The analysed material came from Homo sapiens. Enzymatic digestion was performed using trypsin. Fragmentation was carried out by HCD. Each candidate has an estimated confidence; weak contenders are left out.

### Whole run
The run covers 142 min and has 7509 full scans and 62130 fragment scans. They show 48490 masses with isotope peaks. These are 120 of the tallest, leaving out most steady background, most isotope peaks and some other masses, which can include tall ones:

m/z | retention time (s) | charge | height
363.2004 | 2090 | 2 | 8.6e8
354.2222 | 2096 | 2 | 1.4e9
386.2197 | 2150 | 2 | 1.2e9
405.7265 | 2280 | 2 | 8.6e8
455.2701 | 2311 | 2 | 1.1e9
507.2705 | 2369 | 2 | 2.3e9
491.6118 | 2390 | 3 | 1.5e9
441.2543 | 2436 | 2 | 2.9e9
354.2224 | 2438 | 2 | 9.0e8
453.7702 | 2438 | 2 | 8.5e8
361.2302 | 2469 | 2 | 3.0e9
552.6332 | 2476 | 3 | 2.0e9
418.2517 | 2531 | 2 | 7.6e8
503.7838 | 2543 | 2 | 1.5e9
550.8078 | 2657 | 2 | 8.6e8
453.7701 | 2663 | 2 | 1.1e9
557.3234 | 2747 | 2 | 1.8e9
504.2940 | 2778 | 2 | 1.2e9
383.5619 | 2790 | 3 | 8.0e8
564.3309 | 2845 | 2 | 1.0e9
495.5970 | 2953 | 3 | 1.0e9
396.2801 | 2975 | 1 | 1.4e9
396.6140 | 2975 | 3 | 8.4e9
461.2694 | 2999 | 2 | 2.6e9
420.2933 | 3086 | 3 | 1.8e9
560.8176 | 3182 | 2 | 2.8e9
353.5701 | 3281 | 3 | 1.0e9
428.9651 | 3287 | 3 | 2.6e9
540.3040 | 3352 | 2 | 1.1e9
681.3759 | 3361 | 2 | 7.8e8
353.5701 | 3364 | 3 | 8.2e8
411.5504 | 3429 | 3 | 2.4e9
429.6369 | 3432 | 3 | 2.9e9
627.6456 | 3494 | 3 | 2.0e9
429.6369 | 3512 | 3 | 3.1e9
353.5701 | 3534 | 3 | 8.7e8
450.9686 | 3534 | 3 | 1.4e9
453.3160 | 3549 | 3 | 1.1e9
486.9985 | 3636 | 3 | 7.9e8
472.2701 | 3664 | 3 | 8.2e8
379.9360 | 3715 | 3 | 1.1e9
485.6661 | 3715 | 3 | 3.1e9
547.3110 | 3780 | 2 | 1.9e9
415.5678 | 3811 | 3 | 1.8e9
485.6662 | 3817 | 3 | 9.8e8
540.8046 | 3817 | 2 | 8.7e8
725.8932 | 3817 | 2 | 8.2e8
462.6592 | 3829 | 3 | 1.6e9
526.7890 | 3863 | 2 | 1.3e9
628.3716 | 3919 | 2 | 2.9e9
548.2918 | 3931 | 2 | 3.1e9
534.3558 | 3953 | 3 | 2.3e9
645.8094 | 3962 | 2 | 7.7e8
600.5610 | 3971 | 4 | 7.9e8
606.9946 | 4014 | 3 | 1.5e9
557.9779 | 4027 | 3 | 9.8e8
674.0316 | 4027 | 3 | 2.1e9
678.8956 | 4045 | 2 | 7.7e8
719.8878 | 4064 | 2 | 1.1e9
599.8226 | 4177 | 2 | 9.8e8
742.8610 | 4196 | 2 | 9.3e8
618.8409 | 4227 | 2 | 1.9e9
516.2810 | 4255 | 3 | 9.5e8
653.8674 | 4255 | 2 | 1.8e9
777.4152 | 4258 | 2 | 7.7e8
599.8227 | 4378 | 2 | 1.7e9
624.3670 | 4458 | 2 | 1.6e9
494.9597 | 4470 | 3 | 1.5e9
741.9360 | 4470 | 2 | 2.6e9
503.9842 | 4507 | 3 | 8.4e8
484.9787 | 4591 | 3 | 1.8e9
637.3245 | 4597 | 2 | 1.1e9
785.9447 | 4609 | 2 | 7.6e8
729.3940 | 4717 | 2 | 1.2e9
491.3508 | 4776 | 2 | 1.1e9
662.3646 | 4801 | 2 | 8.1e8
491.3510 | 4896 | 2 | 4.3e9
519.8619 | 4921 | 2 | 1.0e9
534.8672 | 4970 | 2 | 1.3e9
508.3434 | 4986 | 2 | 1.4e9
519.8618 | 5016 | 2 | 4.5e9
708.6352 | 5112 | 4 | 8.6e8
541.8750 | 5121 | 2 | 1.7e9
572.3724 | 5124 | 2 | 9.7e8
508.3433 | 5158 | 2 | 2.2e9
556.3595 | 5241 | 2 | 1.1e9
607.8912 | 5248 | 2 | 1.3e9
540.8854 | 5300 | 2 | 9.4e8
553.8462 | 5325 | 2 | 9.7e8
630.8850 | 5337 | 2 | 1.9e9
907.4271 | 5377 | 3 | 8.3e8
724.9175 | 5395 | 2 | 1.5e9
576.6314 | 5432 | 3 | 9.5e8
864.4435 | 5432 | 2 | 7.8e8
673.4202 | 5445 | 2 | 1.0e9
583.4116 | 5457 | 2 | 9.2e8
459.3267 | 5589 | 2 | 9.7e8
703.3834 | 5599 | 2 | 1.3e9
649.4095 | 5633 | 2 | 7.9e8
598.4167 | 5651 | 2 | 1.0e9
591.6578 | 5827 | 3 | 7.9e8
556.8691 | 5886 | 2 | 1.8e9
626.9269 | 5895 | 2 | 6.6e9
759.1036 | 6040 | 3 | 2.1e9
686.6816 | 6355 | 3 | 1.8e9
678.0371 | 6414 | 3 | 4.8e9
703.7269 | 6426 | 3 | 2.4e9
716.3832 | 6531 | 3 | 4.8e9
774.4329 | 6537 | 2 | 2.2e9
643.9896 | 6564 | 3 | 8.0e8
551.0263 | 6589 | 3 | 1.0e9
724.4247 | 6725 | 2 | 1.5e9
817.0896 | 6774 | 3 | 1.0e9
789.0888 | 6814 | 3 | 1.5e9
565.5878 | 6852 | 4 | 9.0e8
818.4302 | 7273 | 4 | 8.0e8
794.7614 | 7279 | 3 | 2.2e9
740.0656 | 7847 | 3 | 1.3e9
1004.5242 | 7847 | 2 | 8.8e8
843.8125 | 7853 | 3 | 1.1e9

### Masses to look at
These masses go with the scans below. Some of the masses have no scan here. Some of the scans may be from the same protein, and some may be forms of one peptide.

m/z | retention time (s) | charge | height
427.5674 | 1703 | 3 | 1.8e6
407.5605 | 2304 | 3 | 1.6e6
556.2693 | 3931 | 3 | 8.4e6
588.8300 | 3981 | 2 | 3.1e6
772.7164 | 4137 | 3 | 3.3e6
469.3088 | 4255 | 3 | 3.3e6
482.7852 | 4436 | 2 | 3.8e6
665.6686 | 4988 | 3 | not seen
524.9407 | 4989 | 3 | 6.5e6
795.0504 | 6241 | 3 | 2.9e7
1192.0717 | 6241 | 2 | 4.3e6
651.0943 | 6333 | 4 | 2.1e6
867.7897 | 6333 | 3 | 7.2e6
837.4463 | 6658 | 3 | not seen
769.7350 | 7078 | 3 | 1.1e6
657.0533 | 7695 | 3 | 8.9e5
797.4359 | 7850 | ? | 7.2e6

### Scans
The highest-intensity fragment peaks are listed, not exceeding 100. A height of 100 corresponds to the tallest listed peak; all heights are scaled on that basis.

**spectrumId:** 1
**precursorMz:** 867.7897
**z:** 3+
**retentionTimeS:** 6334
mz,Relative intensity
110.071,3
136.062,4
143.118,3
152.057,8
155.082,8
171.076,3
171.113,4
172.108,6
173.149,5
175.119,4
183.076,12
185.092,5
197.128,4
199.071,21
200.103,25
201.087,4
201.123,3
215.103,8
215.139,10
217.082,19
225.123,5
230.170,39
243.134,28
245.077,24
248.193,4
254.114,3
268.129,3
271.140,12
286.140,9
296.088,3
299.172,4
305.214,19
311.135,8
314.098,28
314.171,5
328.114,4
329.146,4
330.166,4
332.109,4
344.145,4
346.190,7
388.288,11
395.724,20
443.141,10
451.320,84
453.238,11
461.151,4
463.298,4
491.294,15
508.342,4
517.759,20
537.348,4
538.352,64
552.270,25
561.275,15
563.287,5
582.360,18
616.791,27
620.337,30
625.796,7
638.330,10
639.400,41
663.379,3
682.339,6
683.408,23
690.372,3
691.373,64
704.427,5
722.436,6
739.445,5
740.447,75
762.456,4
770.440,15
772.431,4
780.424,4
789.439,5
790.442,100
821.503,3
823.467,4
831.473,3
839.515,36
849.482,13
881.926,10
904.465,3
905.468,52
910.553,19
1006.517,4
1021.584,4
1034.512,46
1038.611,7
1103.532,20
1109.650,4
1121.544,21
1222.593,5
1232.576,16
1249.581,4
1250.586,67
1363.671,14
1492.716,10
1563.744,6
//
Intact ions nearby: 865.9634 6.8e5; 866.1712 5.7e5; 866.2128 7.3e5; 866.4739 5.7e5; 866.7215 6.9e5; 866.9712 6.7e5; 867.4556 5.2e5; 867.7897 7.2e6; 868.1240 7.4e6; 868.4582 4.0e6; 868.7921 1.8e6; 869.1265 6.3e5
Best match: (tmtpro)-WEAVDESELEAQAVTTSK(tmtpro), 99%
From: U2 snRNP-associated SURP motif-containing protein (U2SURP, O15042)
Marked peaks: 143.118 (internal AV-28), 171.113 (internal AV), 172.108 (internal AQ-28), 183.076 (internal EA-18), 199.071 (internal ES-18), 200.103 (internal AQ), 201.087 (internal EA), 201.123 (internal VT), 215.103 (internal VD), 215.139 (internal EL-28), 217.082 (internal ES), 225.123 (internal EL-18), 243.134 (internal EL), 245.077 (internal DE), 271.140 (internal AQA), 286.140 (internal AVD), 299.172 (internal QAV), 305.214 (tag ion), 311.135 (internal EAQ-18), 314.098 (internal DES-18), 314.171 (internal LEA), 329.146 (internal EAQ), 330.166 (internal SEL), 332.109 (internal DES), 344.145 (internal VDE), 451.320 (y1), 461.151 (internal DESE), 463.298 (a1), 491.294 (b1), 538.352 (y2), 620.337 (b2), 639.400 (y3), 663.379 (a3), 691.373 (b3), 722.436 (y4-18), 740.447 (y4), 772.431 (b4-18), 790.442 (b4), 821.503 (y5-18), 839.515 (y5), 905.468 (b5), 910.553 (y6), 1006.517 (a6), 1021.584 (y7-17), 1034.512 (b6), 1038.611 (y7), 1103.532 (b7-18), 1109.650 (y8), 1121.544 (b7), 1222.593 (a8), 1232.576 (b8-18), 1250.586 (b8), 1363.671 (b9), 1492.716 (b10), 1563.744 (b11)

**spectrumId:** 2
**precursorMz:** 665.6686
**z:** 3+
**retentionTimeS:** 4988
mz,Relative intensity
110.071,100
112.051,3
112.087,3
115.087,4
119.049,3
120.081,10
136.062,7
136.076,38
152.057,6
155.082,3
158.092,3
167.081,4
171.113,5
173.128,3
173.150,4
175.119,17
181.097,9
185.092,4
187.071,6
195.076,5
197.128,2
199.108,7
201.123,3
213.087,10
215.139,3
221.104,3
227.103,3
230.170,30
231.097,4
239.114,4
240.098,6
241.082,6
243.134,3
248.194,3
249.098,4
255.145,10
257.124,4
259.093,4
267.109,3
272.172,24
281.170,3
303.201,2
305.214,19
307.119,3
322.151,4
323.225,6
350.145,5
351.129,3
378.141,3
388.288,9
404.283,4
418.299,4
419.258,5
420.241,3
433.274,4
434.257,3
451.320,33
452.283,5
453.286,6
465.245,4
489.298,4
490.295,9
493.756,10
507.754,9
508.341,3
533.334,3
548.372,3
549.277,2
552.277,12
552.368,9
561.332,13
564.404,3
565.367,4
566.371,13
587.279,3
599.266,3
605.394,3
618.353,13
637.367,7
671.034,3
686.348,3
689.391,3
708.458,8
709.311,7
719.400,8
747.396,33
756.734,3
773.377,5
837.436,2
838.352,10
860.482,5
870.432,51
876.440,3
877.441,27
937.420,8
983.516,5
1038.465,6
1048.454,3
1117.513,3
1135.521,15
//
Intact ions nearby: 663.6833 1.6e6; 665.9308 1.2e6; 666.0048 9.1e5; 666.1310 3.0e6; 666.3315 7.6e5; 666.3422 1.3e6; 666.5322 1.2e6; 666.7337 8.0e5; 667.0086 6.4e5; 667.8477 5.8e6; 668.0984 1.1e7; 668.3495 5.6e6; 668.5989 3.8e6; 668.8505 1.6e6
Best match: (tmtpro)-NAAGELPTVEC(cam)YNPR, 99%
From: Kelch-like protein 13 (KLHL13, Q9P2N7)
Marked peaks: 112.087 (imm. R-17), 136.076 (imm. Y), 158.092 (y1-17), 175.119 (y1), 255.145 (y2-17), 272.172 (y2), 305.214 (tag ion), 419.258 (b1), 490.295 (b2), 533.334 (a3), 549.277 (y4), 561.332 (b3), 618.353 (b4), 709.311 (y5), 719.400 (a5), 747.396 (b5), 838.352 (y6), 860.482 (b6), 937.420 (y7), 1038.465 (y8), 1117.513 (y9-18), 1135.521 (y9)
Looks chimeric with: (tmtpro)-C(cam)SLPDHLPSVGEEPR (3+), giving 552.277 (b2), 587.279 (y5), 686.348 (y6), 773.377 (y7), 870.432 (y8), 877.441 (b5), 983.516 (y9)

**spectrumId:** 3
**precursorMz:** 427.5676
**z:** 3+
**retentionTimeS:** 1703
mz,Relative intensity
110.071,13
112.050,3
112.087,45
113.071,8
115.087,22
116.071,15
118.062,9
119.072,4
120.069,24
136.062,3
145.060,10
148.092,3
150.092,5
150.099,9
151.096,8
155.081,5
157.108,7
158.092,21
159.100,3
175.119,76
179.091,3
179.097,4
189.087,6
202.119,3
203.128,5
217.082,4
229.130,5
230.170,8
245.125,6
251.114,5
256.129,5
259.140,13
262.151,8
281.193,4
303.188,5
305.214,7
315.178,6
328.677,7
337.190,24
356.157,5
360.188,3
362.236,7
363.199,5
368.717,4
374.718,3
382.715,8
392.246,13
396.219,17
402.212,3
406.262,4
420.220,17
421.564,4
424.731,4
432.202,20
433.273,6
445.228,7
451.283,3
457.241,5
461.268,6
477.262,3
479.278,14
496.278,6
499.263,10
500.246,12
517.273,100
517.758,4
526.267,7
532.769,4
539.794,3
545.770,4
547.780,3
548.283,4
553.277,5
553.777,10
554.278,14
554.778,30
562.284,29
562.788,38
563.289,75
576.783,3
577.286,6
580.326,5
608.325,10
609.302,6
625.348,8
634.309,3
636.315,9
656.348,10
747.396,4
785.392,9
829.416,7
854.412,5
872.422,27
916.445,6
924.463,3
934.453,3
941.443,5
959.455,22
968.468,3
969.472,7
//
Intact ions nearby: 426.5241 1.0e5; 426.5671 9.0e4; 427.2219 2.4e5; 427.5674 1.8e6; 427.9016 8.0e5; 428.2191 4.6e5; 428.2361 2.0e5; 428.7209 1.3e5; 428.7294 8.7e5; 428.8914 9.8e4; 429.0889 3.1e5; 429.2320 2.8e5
Best match: (tmtpro)-SSERPGTSR, 99%
From: Activating molecule in BECN1-regulated autophagy protein 1 (AMBRA1, Q9C0C7)
Marked peaks: 112.087 (imm. R-17), 157.108 (y1-18), 158.092 (y1-17), 175.119 (y1), 245.125 (y2-17), 256.129 (internal PGT), 259.140 (y5^2+), 262.151 (y2), 305.214 (tag ion), 328.677 (y6-17^2+), 337.190 (y6^2+), 363.199 (y3), 382.715 (b4^2+), 392.246 (b1), 402.212 (y4-18), 420.220 (y4), 421.564 (precursor-18^3+), 445.228 (y8^2+), 451.283 (a2), 461.268 (b2-18), 479.278 (b2), 499.263 (y5-18), 500.246 (y5-17), 517.273 (y5), 580.326 (a3), 608.325 (b3), 656.348 (y6-17), 747.396 (b4-17), 785.392 (y7-17), 872.422 (y8-17)

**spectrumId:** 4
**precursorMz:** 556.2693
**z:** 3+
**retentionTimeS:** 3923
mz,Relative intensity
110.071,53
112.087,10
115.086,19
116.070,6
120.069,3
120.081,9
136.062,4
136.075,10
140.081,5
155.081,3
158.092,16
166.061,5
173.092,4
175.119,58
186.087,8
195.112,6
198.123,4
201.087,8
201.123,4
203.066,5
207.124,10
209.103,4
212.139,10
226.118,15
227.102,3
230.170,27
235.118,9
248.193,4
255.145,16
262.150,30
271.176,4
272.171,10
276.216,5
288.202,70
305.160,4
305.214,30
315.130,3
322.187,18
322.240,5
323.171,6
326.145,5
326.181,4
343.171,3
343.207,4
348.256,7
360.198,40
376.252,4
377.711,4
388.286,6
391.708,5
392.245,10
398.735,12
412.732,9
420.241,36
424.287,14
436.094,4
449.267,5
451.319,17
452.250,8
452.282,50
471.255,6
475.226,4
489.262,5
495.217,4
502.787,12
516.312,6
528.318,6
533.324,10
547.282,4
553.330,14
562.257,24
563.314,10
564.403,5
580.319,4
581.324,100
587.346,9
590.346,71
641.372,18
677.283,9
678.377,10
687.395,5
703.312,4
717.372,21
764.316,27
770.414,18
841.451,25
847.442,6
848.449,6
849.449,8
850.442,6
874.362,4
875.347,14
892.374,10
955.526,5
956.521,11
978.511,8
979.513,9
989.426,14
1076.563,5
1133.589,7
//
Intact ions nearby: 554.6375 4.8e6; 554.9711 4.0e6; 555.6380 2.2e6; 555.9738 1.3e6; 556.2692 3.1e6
Best match: (tmtpro)-FEPPQSDSDGQR, 99%
From: U2 snRNP-associated SURP motif-containing protein (U2SURP, O15042)
Marked peaks: 112.087 (imm. R-17), 120.081 (imm. F), 158.092 (y1-17), 175.119 (y1), 305.214 (tag ion), 323.171 (internal PPQ), 343.171 (y3-17), 360.198 (y3), 424.287 (a1), 452.282 (b1), 475.226 (y4), 495.217 (y9^2+), 553.330 (a2), 562.257 (y5), 563.314 (b2-18), 581.324 (b2), 677.283 (y6), 678.377 (b3), 764.316 (y7), 874.362 (y8-18), 875.347 (y8-17), 892.374 (y8), 989.426 (y9)

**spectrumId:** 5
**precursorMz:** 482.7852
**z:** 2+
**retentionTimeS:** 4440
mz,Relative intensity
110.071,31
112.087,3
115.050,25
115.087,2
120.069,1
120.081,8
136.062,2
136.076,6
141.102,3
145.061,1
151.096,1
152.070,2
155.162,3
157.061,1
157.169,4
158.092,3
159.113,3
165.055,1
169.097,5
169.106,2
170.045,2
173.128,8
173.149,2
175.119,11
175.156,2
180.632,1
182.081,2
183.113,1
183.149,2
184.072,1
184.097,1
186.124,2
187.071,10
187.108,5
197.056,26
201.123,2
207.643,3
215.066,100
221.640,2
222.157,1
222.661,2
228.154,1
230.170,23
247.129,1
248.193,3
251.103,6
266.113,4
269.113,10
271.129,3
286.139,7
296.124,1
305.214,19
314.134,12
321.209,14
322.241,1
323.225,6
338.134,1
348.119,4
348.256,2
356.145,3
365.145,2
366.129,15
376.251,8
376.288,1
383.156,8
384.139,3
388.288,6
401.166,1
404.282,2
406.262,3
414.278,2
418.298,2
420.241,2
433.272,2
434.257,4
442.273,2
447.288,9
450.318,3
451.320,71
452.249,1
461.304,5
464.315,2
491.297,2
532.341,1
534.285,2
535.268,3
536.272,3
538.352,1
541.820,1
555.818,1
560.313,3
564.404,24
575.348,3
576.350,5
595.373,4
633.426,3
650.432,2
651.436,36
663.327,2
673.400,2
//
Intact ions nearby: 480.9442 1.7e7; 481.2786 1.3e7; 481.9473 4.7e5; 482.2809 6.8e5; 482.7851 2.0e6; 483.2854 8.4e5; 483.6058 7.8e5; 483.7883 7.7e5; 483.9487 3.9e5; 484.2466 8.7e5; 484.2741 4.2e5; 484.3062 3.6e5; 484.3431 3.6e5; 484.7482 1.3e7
Best match: no confident match

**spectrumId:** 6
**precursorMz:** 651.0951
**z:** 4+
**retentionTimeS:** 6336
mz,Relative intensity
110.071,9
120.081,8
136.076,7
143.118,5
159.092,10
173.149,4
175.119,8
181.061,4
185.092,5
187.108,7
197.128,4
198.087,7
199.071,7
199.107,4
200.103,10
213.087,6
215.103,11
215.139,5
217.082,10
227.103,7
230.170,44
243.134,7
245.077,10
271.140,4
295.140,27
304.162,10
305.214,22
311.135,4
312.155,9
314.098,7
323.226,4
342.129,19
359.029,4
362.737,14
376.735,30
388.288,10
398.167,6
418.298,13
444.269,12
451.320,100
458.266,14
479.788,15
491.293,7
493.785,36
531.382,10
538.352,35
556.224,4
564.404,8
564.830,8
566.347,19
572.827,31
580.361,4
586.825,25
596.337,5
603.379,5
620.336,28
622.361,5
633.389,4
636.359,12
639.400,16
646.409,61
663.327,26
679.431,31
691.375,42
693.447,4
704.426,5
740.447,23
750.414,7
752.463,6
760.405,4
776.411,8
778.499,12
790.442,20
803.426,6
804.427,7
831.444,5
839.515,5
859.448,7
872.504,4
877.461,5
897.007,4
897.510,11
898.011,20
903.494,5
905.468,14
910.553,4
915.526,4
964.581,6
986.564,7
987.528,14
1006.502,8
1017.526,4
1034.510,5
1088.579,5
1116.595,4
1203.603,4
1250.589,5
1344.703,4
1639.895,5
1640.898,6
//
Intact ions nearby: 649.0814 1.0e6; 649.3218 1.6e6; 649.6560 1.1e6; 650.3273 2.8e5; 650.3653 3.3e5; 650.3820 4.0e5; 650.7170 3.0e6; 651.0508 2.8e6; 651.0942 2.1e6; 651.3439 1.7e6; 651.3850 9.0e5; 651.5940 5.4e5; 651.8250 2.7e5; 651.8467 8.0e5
Same neutral mass as scan 1, at another charge and at about the same time. Recurring here: scan 1's b6, b8, y1, y2, y3, y4, y5 and y6.
Best match: (tmtpro)-WEAVDESELEAQAVTTSK(tmtpro), 99%
From: U2 snRNP-associated SURP motif-containing protein (U2SURP, O15042)
Marked peaks: 159.092 (imm. W), 271.140 (internal AQA), 305.214 (tag ion), 451.320 (y1), 491.293 (b1), 538.352 (y2), 620.336 (b2), 639.400 (y3), 691.375 (b3), 740.447 (y4), 790.442 (b4), 839.515 (y5), 905.468 (b5), 910.553 (y6), 1034.510 (b6), 1250.589 (b8)

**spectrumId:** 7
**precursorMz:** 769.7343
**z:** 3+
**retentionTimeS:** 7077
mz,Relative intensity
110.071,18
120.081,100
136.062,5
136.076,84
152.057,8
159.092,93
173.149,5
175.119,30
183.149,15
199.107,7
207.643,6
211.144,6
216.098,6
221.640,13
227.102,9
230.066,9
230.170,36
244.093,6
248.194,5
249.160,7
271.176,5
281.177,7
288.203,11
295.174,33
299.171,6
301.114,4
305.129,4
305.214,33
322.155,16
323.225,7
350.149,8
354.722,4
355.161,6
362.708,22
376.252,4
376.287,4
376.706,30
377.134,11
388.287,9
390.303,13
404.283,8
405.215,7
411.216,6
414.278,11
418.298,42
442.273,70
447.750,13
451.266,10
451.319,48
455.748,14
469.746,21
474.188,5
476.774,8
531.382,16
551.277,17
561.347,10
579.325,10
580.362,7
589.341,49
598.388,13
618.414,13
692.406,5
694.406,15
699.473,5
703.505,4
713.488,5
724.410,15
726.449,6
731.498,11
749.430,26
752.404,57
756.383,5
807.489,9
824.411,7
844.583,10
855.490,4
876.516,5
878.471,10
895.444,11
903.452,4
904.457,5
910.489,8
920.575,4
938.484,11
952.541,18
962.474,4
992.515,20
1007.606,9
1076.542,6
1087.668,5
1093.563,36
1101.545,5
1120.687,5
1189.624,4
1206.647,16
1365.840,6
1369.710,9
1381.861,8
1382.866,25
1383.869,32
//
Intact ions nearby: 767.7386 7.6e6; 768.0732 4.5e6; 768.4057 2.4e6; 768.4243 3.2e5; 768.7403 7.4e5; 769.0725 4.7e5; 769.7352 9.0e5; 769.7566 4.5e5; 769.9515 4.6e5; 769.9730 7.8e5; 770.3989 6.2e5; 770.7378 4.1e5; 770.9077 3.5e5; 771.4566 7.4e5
Best match: (tmtpro)-HFYWYLTNEGIQYLR, 99%
From: Small ribosomal subunit protein eS10 (RPS10, P46783)
Marked peaks: 110.071 (imm. H), 120.081 (imm. F), 136.076 (imm. Y), 159.092 (imm. W), 175.119 (y1), 216.098 (internal TN), 221.640 (b1^2+), 244.093 (internal NE), 271.176 (y2-17), 288.203 (y2), 295.174 (b2^2+), 299.171 (internal GIQ), 301.114 (internal NEG), 305.214 (tag ion), 322.155 (internal YW-28), 350.149 (internal YW), 376.706 (b3^2+), 405.215 (internal IQY), 414.278 (a1), 442.273 (b1), 451.266 (y3), 469.746 (b4^2+), 551.277 (b5^2+), 561.347 (a2), 579.325 (y4), 589.341 (b2), 692.406 (y5), 724.410 (a3), 749.430 (y6), 752.404 (b3), 878.471 (y7), 910.489 (a4), 938.484 (b4), 992.515 (y8), 1076.542 (y9-17), 1093.563 (y9), 1101.545 (b5), 1189.624 (y10-17), 1206.647 (y10), 1369.710 (y11)

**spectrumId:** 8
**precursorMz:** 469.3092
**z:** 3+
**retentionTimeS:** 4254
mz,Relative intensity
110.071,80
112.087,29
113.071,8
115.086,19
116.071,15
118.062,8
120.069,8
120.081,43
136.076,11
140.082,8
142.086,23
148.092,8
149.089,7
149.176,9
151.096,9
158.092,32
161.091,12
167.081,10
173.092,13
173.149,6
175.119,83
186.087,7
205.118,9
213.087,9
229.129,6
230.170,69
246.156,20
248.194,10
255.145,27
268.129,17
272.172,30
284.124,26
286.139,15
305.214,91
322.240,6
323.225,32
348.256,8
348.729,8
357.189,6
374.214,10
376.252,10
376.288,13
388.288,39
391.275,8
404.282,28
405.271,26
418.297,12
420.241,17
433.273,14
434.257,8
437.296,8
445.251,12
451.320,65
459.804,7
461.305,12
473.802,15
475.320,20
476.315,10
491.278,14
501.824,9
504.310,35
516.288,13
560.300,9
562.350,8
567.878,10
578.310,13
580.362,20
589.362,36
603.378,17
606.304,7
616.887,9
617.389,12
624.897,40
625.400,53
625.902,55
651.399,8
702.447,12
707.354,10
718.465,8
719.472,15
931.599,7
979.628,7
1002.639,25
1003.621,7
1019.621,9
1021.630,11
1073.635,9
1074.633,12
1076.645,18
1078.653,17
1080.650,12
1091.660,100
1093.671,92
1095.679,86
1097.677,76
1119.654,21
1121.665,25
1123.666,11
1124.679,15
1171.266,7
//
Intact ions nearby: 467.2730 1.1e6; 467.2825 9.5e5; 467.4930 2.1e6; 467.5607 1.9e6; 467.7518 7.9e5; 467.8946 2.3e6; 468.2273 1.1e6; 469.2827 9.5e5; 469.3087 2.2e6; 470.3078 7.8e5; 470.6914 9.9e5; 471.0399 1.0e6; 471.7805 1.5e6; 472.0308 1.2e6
Best match: (tmtpro)-VANLK(tmtpro)PR, 99%
From: Angiotensin-converting enzyme 2 (ACE2, Q9BYF1)
Marked peaks: 112.087 (imm. R-17), 158.092 (y1-17), 175.119 (y1), 255.145 (y2-17), 272.172 (y2), 305.214 (tag ion), 376.288 (a1), 404.282 (b1), 475.320 (b2), 501.824 (y6^2+), 567.878 (b5^2+), 589.362 (b3), 702.447 (b4), 931.599 (y5), 1002.639 (y6)

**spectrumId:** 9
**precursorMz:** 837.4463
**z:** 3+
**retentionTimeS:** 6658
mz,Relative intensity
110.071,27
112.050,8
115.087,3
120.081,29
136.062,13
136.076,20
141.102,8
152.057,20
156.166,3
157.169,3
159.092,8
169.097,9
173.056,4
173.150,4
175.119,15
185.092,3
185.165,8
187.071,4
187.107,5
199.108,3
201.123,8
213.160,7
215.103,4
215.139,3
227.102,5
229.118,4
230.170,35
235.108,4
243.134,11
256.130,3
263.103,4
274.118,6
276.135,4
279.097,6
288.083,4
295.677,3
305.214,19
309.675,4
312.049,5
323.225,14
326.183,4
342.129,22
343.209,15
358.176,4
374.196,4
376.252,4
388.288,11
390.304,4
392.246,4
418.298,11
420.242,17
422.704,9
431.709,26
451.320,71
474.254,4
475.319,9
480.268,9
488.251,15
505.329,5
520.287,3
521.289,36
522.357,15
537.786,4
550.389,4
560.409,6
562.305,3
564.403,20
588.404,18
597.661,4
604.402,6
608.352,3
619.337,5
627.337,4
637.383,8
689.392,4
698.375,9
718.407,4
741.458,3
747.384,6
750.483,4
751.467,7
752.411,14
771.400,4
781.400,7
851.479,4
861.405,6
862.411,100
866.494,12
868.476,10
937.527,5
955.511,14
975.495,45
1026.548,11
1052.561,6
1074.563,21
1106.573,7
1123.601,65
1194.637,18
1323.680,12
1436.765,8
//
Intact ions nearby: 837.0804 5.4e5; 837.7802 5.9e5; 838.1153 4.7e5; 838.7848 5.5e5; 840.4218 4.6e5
Best match: (tmtpro)-DTPEDIVLEAPASGLAFHPAR, 99%
From: WD repeat-containing protein 55 (WDR55, Q9H6Y2)
Marked peaks: 110.071 (imm. H), 120.081 (imm. F), 141.102 (internal AP-28), 169.097 (internal AP), 175.119 (y1), 185.165 (internal IV-28), 199.108 (internal TP), 201.123 (internal DI-28), 213.160 (internal IV), 215.139 (internal LE-28), 227.102 (internal PE), 229.118 (internal DI), 243.134 (internal LE), 256.130 (internal PAS), 305.214 (tag ion), 326.183 (y3-17), 342.129 (internal PED), 343.209 (y3), 392.246 (a1), 420.242 (b1), 480.268 (y4), 521.289 (b2), 562.305 (y11^2+), 627.337 (y5), 698.375 (y6), 747.384 (b4), 862.411 (b5), 868.476 (y8), 955.511 (y9), 975.495 (b6), 1026.548 (y10), 1074.563 (b7), 1106.573 (y11-17), 1123.601 (y11), 1194.637 (y12), 1323.680 (y13), 1436.765 (y14)

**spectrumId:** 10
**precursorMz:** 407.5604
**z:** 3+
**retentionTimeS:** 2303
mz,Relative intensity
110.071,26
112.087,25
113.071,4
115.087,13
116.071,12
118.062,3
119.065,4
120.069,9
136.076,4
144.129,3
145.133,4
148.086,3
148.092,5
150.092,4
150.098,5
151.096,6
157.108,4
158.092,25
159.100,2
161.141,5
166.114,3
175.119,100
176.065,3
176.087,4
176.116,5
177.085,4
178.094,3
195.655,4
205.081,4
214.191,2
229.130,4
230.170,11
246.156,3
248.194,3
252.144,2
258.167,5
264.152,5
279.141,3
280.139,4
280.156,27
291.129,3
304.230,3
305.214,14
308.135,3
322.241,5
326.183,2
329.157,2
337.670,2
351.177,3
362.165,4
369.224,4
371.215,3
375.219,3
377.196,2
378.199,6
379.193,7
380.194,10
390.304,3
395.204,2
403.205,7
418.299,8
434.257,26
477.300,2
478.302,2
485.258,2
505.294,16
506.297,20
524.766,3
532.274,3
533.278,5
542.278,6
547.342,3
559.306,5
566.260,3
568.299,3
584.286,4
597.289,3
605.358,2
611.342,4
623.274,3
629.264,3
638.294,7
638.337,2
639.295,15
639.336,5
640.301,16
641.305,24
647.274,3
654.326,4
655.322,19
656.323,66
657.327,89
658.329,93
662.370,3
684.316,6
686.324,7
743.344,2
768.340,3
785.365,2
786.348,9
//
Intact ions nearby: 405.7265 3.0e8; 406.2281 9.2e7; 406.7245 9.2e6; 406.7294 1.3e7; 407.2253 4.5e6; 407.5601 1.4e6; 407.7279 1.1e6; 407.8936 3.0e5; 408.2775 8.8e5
Best match: (tmtpro)-IEDGNGRR, 95%
From: Adaptin ear-binding coat-associated protein 2 (NECAP2, Q9NVZ3)
Marked peaks: 112.087 (imm. R-17), 157.108 (y1-18), 158.092 (y1-17), 166.114 (y2^2+), 175.119 (y1), 280.156 (y5^2+), 305.214 (tag ion), 329.157 (y6-17^2+), 337.670 (y6^2+), 371.215 (y3-17), 390.304 (a1), 418.299 (b1), 485.258 (y4-17), 542.278 (y5-17), 547.342 (b2), 559.306 (y5), 656.323 (y6-18), 662.370 (b3), 785.365 (y7-18), 786.348 (y7-17)

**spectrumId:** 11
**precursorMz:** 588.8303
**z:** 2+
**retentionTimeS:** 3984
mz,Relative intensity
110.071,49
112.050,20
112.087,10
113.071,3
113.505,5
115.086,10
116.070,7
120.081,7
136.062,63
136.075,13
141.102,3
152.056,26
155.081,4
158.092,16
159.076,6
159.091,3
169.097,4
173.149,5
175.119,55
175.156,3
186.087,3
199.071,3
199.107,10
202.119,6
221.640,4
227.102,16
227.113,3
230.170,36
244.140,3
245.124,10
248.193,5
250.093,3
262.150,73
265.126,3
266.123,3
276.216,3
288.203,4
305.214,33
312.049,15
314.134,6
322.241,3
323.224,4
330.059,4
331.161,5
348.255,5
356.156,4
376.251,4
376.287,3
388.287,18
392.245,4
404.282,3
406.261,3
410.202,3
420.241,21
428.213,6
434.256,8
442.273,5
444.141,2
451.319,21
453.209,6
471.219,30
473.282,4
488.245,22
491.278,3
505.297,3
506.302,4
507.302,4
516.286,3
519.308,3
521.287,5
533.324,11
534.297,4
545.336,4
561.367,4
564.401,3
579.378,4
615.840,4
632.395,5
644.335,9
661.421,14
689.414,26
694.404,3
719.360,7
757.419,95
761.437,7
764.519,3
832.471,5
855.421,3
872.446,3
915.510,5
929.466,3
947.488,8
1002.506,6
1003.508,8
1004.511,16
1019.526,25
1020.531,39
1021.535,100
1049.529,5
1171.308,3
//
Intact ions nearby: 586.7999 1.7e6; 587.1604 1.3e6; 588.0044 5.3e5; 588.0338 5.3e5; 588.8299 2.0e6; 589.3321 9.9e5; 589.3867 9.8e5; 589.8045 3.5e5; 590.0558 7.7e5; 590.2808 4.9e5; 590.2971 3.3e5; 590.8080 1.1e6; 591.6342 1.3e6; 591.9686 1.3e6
Best match: (tmtpro)-DLGVPESR, 95%
From: Plexin-B1 (PLXNB1, O43157)
Marked peaks: 112.087 (imm. R-17), 158.092 (y1-17), 175.119 (y1), 244.140 (y2-18), 245.124 (y2-17), 262.150 (y2), 305.214 (tag ion), 314.134 (internal PES), 392.245 (a1), 420.241 (b1), 471.219 (y4-17), 488.245 (y4), 533.324 (b2), 644.335 (y6), 661.421 (a4), 689.414 (b4), 757.419 (y7), 915.510 (b6)

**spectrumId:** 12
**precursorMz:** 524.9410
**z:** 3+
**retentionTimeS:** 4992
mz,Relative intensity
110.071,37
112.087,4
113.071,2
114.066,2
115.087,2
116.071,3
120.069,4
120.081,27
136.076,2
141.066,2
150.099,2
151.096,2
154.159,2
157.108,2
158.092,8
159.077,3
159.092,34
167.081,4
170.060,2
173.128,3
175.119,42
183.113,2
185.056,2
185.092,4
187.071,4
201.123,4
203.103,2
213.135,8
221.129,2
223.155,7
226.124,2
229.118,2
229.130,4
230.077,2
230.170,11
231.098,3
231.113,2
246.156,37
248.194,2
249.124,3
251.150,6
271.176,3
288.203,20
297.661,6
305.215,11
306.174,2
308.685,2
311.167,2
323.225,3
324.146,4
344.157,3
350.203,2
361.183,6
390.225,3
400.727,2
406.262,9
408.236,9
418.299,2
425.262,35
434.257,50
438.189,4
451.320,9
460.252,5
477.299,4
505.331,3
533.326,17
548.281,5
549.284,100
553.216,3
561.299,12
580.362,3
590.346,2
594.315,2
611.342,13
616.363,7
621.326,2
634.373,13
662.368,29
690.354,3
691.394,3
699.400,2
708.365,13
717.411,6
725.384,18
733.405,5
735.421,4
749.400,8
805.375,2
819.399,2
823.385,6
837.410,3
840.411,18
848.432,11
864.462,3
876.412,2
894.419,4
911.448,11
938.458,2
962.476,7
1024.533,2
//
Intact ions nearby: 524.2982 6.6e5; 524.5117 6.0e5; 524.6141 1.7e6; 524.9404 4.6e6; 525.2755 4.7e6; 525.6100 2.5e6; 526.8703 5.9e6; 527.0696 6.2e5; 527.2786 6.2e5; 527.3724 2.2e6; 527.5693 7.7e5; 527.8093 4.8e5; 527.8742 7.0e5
Best match: (tmtpro)-EDLADNWHIR, 99%
From: Chitobiosyldiphosphodolichol beta-mannosyltransferase (ALG1, Q9BT22)
Marked peaks: 110.071 (imm. H), 112.087 (imm. R-17), 157.108 (y1-18), 158.092 (y1-17), 159.077 (internal AD-28), 159.092 (imm. W), 175.119 (y1), 187.071 (internal AD), 201.123 (internal DL-28), 213.135 (y3^2+), 223.155 (internal HI-28), 229.118 (internal DL), 230.077 (internal DN), 251.150 (internal HI), 271.176 (y2-17), 288.203 (y2), 297.661 (y4-17^2+), 305.215 (tag ion), 306.174 (y4^2+), 324.146 (internal WH), 406.262 (a1), 408.236 (y3-17), 425.262 (y3), 434.257 (b1), 438.189 (internal NWH), 549.284 (b2), 553.216 (internal DNWH), 594.315 (y4-17), 611.342 (y4), 634.373 (a3), 662.368 (b3), 725.384 (y5), 733.405 (b4), 823.385 (y6-17), 840.411 (y6), 848.432 (b5), 894.419 (y7-17), 911.448 (y7), 962.476 (b6), 1024.533 (y8)

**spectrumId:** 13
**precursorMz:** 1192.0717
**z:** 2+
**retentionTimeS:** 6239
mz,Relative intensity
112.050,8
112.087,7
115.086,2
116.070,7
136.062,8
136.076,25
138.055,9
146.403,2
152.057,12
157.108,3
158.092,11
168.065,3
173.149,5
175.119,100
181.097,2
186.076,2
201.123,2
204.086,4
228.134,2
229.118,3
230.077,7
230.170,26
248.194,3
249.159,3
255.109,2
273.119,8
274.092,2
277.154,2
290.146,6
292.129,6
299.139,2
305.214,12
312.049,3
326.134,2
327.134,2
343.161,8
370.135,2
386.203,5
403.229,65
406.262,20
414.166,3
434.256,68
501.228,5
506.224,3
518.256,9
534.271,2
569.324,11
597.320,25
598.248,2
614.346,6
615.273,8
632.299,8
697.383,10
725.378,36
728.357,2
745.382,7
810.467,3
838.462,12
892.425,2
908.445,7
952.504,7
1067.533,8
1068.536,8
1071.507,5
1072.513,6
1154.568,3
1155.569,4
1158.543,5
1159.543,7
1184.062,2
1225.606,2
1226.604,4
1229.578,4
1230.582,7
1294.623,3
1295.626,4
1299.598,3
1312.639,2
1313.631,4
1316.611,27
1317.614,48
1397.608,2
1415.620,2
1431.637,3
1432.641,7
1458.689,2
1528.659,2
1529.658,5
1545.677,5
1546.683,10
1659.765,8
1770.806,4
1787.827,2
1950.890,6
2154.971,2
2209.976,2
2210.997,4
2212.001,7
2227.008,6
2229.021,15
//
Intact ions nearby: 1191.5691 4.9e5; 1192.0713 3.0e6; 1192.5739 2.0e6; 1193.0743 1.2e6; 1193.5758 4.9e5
Best match: (tmtpro)-EYQLNDSASYYLNDLDR, 99%
From: Guanine nucleotide-binding protein G(i) subunit alpha-3 (GNAI3, P08754)
Marked peaks: 112.087 (imm. R-17), 136.076 (imm. Y), 157.108 (y1-18), 158.092 (y1-17), 175.119 (y1), 201.123 (internal DL-28), 228.134 (internal LN), 229.118 (internal DL), 230.077 (internal ND), 249.159 (internal YL-28), 273.119 (y2-17), 277.154 (internal YL), 290.146 (y2), 292.129 (internal YQ), 299.139 (internal YY-28), 305.214 (tag ion), 327.134 (internal YY), 343.161 (internal LND), 386.203 (y3-17), 403.229 (y3), 406.262 (a1), 414.166 (internal SYY), 434.256 (b1), 501.228 (y4-17), 506.224 (internal YLND), 518.256 (y4), 569.324 (a2), 597.320 (b2), 615.273 (y5-17), 632.299 (y5), 697.383 (a3), 725.378 (b3), 728.357 (y6-17), 745.382 (y6), 810.467 (a4), 838.462 (b4), 908.445 (y7), 952.504 (b5), 1067.533 (b6), 1068.536 (b6 isotope), 1071.507 (y8), 1072.513 (y8 isotope), 1154.568 (b7), 1155.569 (b7 isotope), 1158.543 (y9), 1159.543 (y9 isotope), 1225.606 (b8), 1229.578 (y10), 1294.623 (b9-18), 1295.626 (b9-18 isotope), 1312.639 (b9), 1313.631 (b9 isotope), 1316.611 (y11), 1431.637 (y12), 1528.659 (y13-17), 1545.677 (y13)

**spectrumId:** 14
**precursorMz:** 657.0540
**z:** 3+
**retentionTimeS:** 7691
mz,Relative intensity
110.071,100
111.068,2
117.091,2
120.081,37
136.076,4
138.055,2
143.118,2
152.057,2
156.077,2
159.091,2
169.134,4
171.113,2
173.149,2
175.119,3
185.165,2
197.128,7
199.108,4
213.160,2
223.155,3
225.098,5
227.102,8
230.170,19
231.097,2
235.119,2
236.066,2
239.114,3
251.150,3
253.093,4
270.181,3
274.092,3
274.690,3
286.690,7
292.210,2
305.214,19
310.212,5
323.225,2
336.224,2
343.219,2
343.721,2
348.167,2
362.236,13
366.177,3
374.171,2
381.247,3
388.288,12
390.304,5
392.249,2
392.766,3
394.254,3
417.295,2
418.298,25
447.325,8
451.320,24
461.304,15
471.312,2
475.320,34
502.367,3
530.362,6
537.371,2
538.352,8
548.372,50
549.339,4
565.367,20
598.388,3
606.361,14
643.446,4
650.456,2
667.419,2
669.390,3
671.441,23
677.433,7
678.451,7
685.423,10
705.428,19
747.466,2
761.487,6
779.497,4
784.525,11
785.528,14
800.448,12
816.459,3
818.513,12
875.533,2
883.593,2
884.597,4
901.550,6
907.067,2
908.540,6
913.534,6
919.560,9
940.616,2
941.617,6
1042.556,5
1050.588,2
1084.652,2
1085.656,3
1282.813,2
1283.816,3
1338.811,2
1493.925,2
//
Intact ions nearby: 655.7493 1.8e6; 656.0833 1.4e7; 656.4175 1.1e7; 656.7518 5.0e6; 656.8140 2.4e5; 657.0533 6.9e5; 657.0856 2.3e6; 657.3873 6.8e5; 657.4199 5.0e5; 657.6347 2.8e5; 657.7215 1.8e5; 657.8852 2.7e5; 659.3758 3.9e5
Best match: (tmtpro)-IMGVLTHLDSFK(tmtpro), 99%
From: Ribosome biogenesis protein BMS1 homolog (BMS1, Q14692)
Marked peaks: 110.071 (imm. H), 120.081 (imm. F), 270.181 (internal GVL), 305.214 (tag ion), 366.177 (internal HLD), 390.304 (a1), 418.298 (b1), 451.320 (y1), 549.339 (b2), 598.388 (y2), 606.361 (b3), 677.433 (a4), 685.423 (y3), 705.428 (b4), 800.448 (y4), 818.513 (b5), 901.550 (b6-18), 913.534 (y5), 919.560 (b6), 1050.588 (y6)
Looks chimeric with: (tmtpro)-LFITEFPK(tmtpro)PEFMSK(tmtpro) (4+), giving 538.352 (y2), 565.367 (b2), 669.390 (y3), 678.451 (b3), 779.497 (b4), 816.459 (y4), 908.540 (b5), 1042.556 (y6)

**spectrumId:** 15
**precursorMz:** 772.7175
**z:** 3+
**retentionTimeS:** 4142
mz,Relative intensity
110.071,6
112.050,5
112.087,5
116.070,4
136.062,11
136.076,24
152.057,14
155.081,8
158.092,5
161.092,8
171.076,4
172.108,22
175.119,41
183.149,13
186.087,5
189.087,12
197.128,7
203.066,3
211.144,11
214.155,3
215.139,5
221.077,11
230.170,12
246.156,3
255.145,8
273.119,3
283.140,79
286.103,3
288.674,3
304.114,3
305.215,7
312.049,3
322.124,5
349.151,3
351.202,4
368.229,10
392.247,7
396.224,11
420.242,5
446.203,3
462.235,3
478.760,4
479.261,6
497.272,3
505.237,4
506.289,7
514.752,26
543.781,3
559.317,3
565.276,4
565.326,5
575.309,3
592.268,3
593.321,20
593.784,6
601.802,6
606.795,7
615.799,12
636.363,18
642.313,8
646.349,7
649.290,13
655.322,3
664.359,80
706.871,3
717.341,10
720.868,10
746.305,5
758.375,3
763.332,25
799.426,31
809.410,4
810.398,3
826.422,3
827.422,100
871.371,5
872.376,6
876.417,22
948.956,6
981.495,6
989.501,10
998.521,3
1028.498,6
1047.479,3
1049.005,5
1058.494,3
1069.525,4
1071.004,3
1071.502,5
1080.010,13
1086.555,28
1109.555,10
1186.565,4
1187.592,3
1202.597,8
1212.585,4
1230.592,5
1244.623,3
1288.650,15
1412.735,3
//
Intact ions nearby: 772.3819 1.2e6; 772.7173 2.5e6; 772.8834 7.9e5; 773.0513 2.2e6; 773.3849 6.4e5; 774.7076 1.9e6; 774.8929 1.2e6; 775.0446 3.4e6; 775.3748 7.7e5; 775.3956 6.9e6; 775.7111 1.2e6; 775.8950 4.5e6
Best match: (tmtpro)-DRYSSDTTPLLNGSSQDR, 99%
From: Golgi SNAP receptor complex member 1 (GOSR1, O95249)
Marked peaks: 112.087 (imm. R-17), 136.076 (imm. Y), 158.092 (y1-17), 175.119 (y1), 273.119 (y2-17), 286.103 (internal SDT-18), 288.674 (b2^2+), 304.114 (internal SDT), 305.215 (tag ion), 392.247 (a1), 420.242 (b1), 505.237 (y4), 514.752 (b6^2+), 543.781 (y10^2+), 559.317 (b2-17), 565.276 (b7^2+), 592.268 (y5), 606.795 (b8-18^2+), 615.799 (b8^2+), 649.290 (y6), 655.322 (b9-18^2+), 720.868 (b10^2+), 746.305 (y7-17), 763.332 (y7), 809.410 (b4-17), 876.417 (y8), 948.956 (y17^2+), 989.501 (y9), 1028.498 (b6), 1069.525 (y10-17), 1086.555 (y10), 1187.592 (y11), 1202.597 (a8), 1212.585 (b8-18), 1230.592 (b8), 1288.650 (y12)

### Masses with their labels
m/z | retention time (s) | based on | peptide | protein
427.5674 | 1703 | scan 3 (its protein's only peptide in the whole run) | (tmtpro)-SSERPGTSR | AMBRA1 (rests on one peptide)
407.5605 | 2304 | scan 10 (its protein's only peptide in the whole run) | (tmtpro)-IEDGNGRR | NECAP2 (rests on one peptide)
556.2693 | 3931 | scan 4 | (tmtpro)-FEPPQSDSDGQR | U2SURP
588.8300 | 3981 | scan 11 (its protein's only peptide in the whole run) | (tmtpro)-DLGVPESR | PLXNB1 (rests on one peptide)
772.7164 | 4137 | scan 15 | (tmtpro)-DRYSSDTTPLLNGSSQDR | GOSR1
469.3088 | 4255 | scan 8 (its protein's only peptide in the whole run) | (tmtpro)-VANLK(tmtpro)PR | ACE2 (rests on one peptide)
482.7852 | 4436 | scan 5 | no label | -
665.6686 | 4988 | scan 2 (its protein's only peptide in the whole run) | (tmtpro)-NAAGELPTVEC(cam)YNPR | KLHL13 (rests on one peptide)
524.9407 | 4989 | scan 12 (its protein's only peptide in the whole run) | (tmtpro)-EDLADNWHIR | ALG1 (rests on one peptide)
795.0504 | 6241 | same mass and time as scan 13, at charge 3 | (tmtpro)-EYQLNDSASYYLNDLDR | GNAI3
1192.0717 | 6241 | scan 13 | (tmtpro)-EYQLNDSASYYLNDLDR | GNAI3
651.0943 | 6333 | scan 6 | (tmtpro)-WEAVDESELEAQAVTTSK(tmtpro) | U2SURP
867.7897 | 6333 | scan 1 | (tmtpro)-WEAVDESELEAQAVTTSK(tmtpro) | U2SURP
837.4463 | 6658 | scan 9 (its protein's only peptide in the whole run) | (tmtpro)-DTPEDIVLEAPASGLAFHPAR | WDR55 (rests on one peptide)
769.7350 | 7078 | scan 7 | (tmtpro)-HFYWYLTNEGIQYLR | RPS10
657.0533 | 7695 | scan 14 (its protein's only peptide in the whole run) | (tmtpro)-IMGVLTHLDSFK(tmtpro) | BMS1 (rests on one peptide)
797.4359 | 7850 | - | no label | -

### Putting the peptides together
- Scans 1, 4 and 6: 2 peptides of U2 snRNP-associated SURP motif-containing protein (U2SURP, O15042). These scans cover residues 231-242 and 761-778 of its 1029 residues.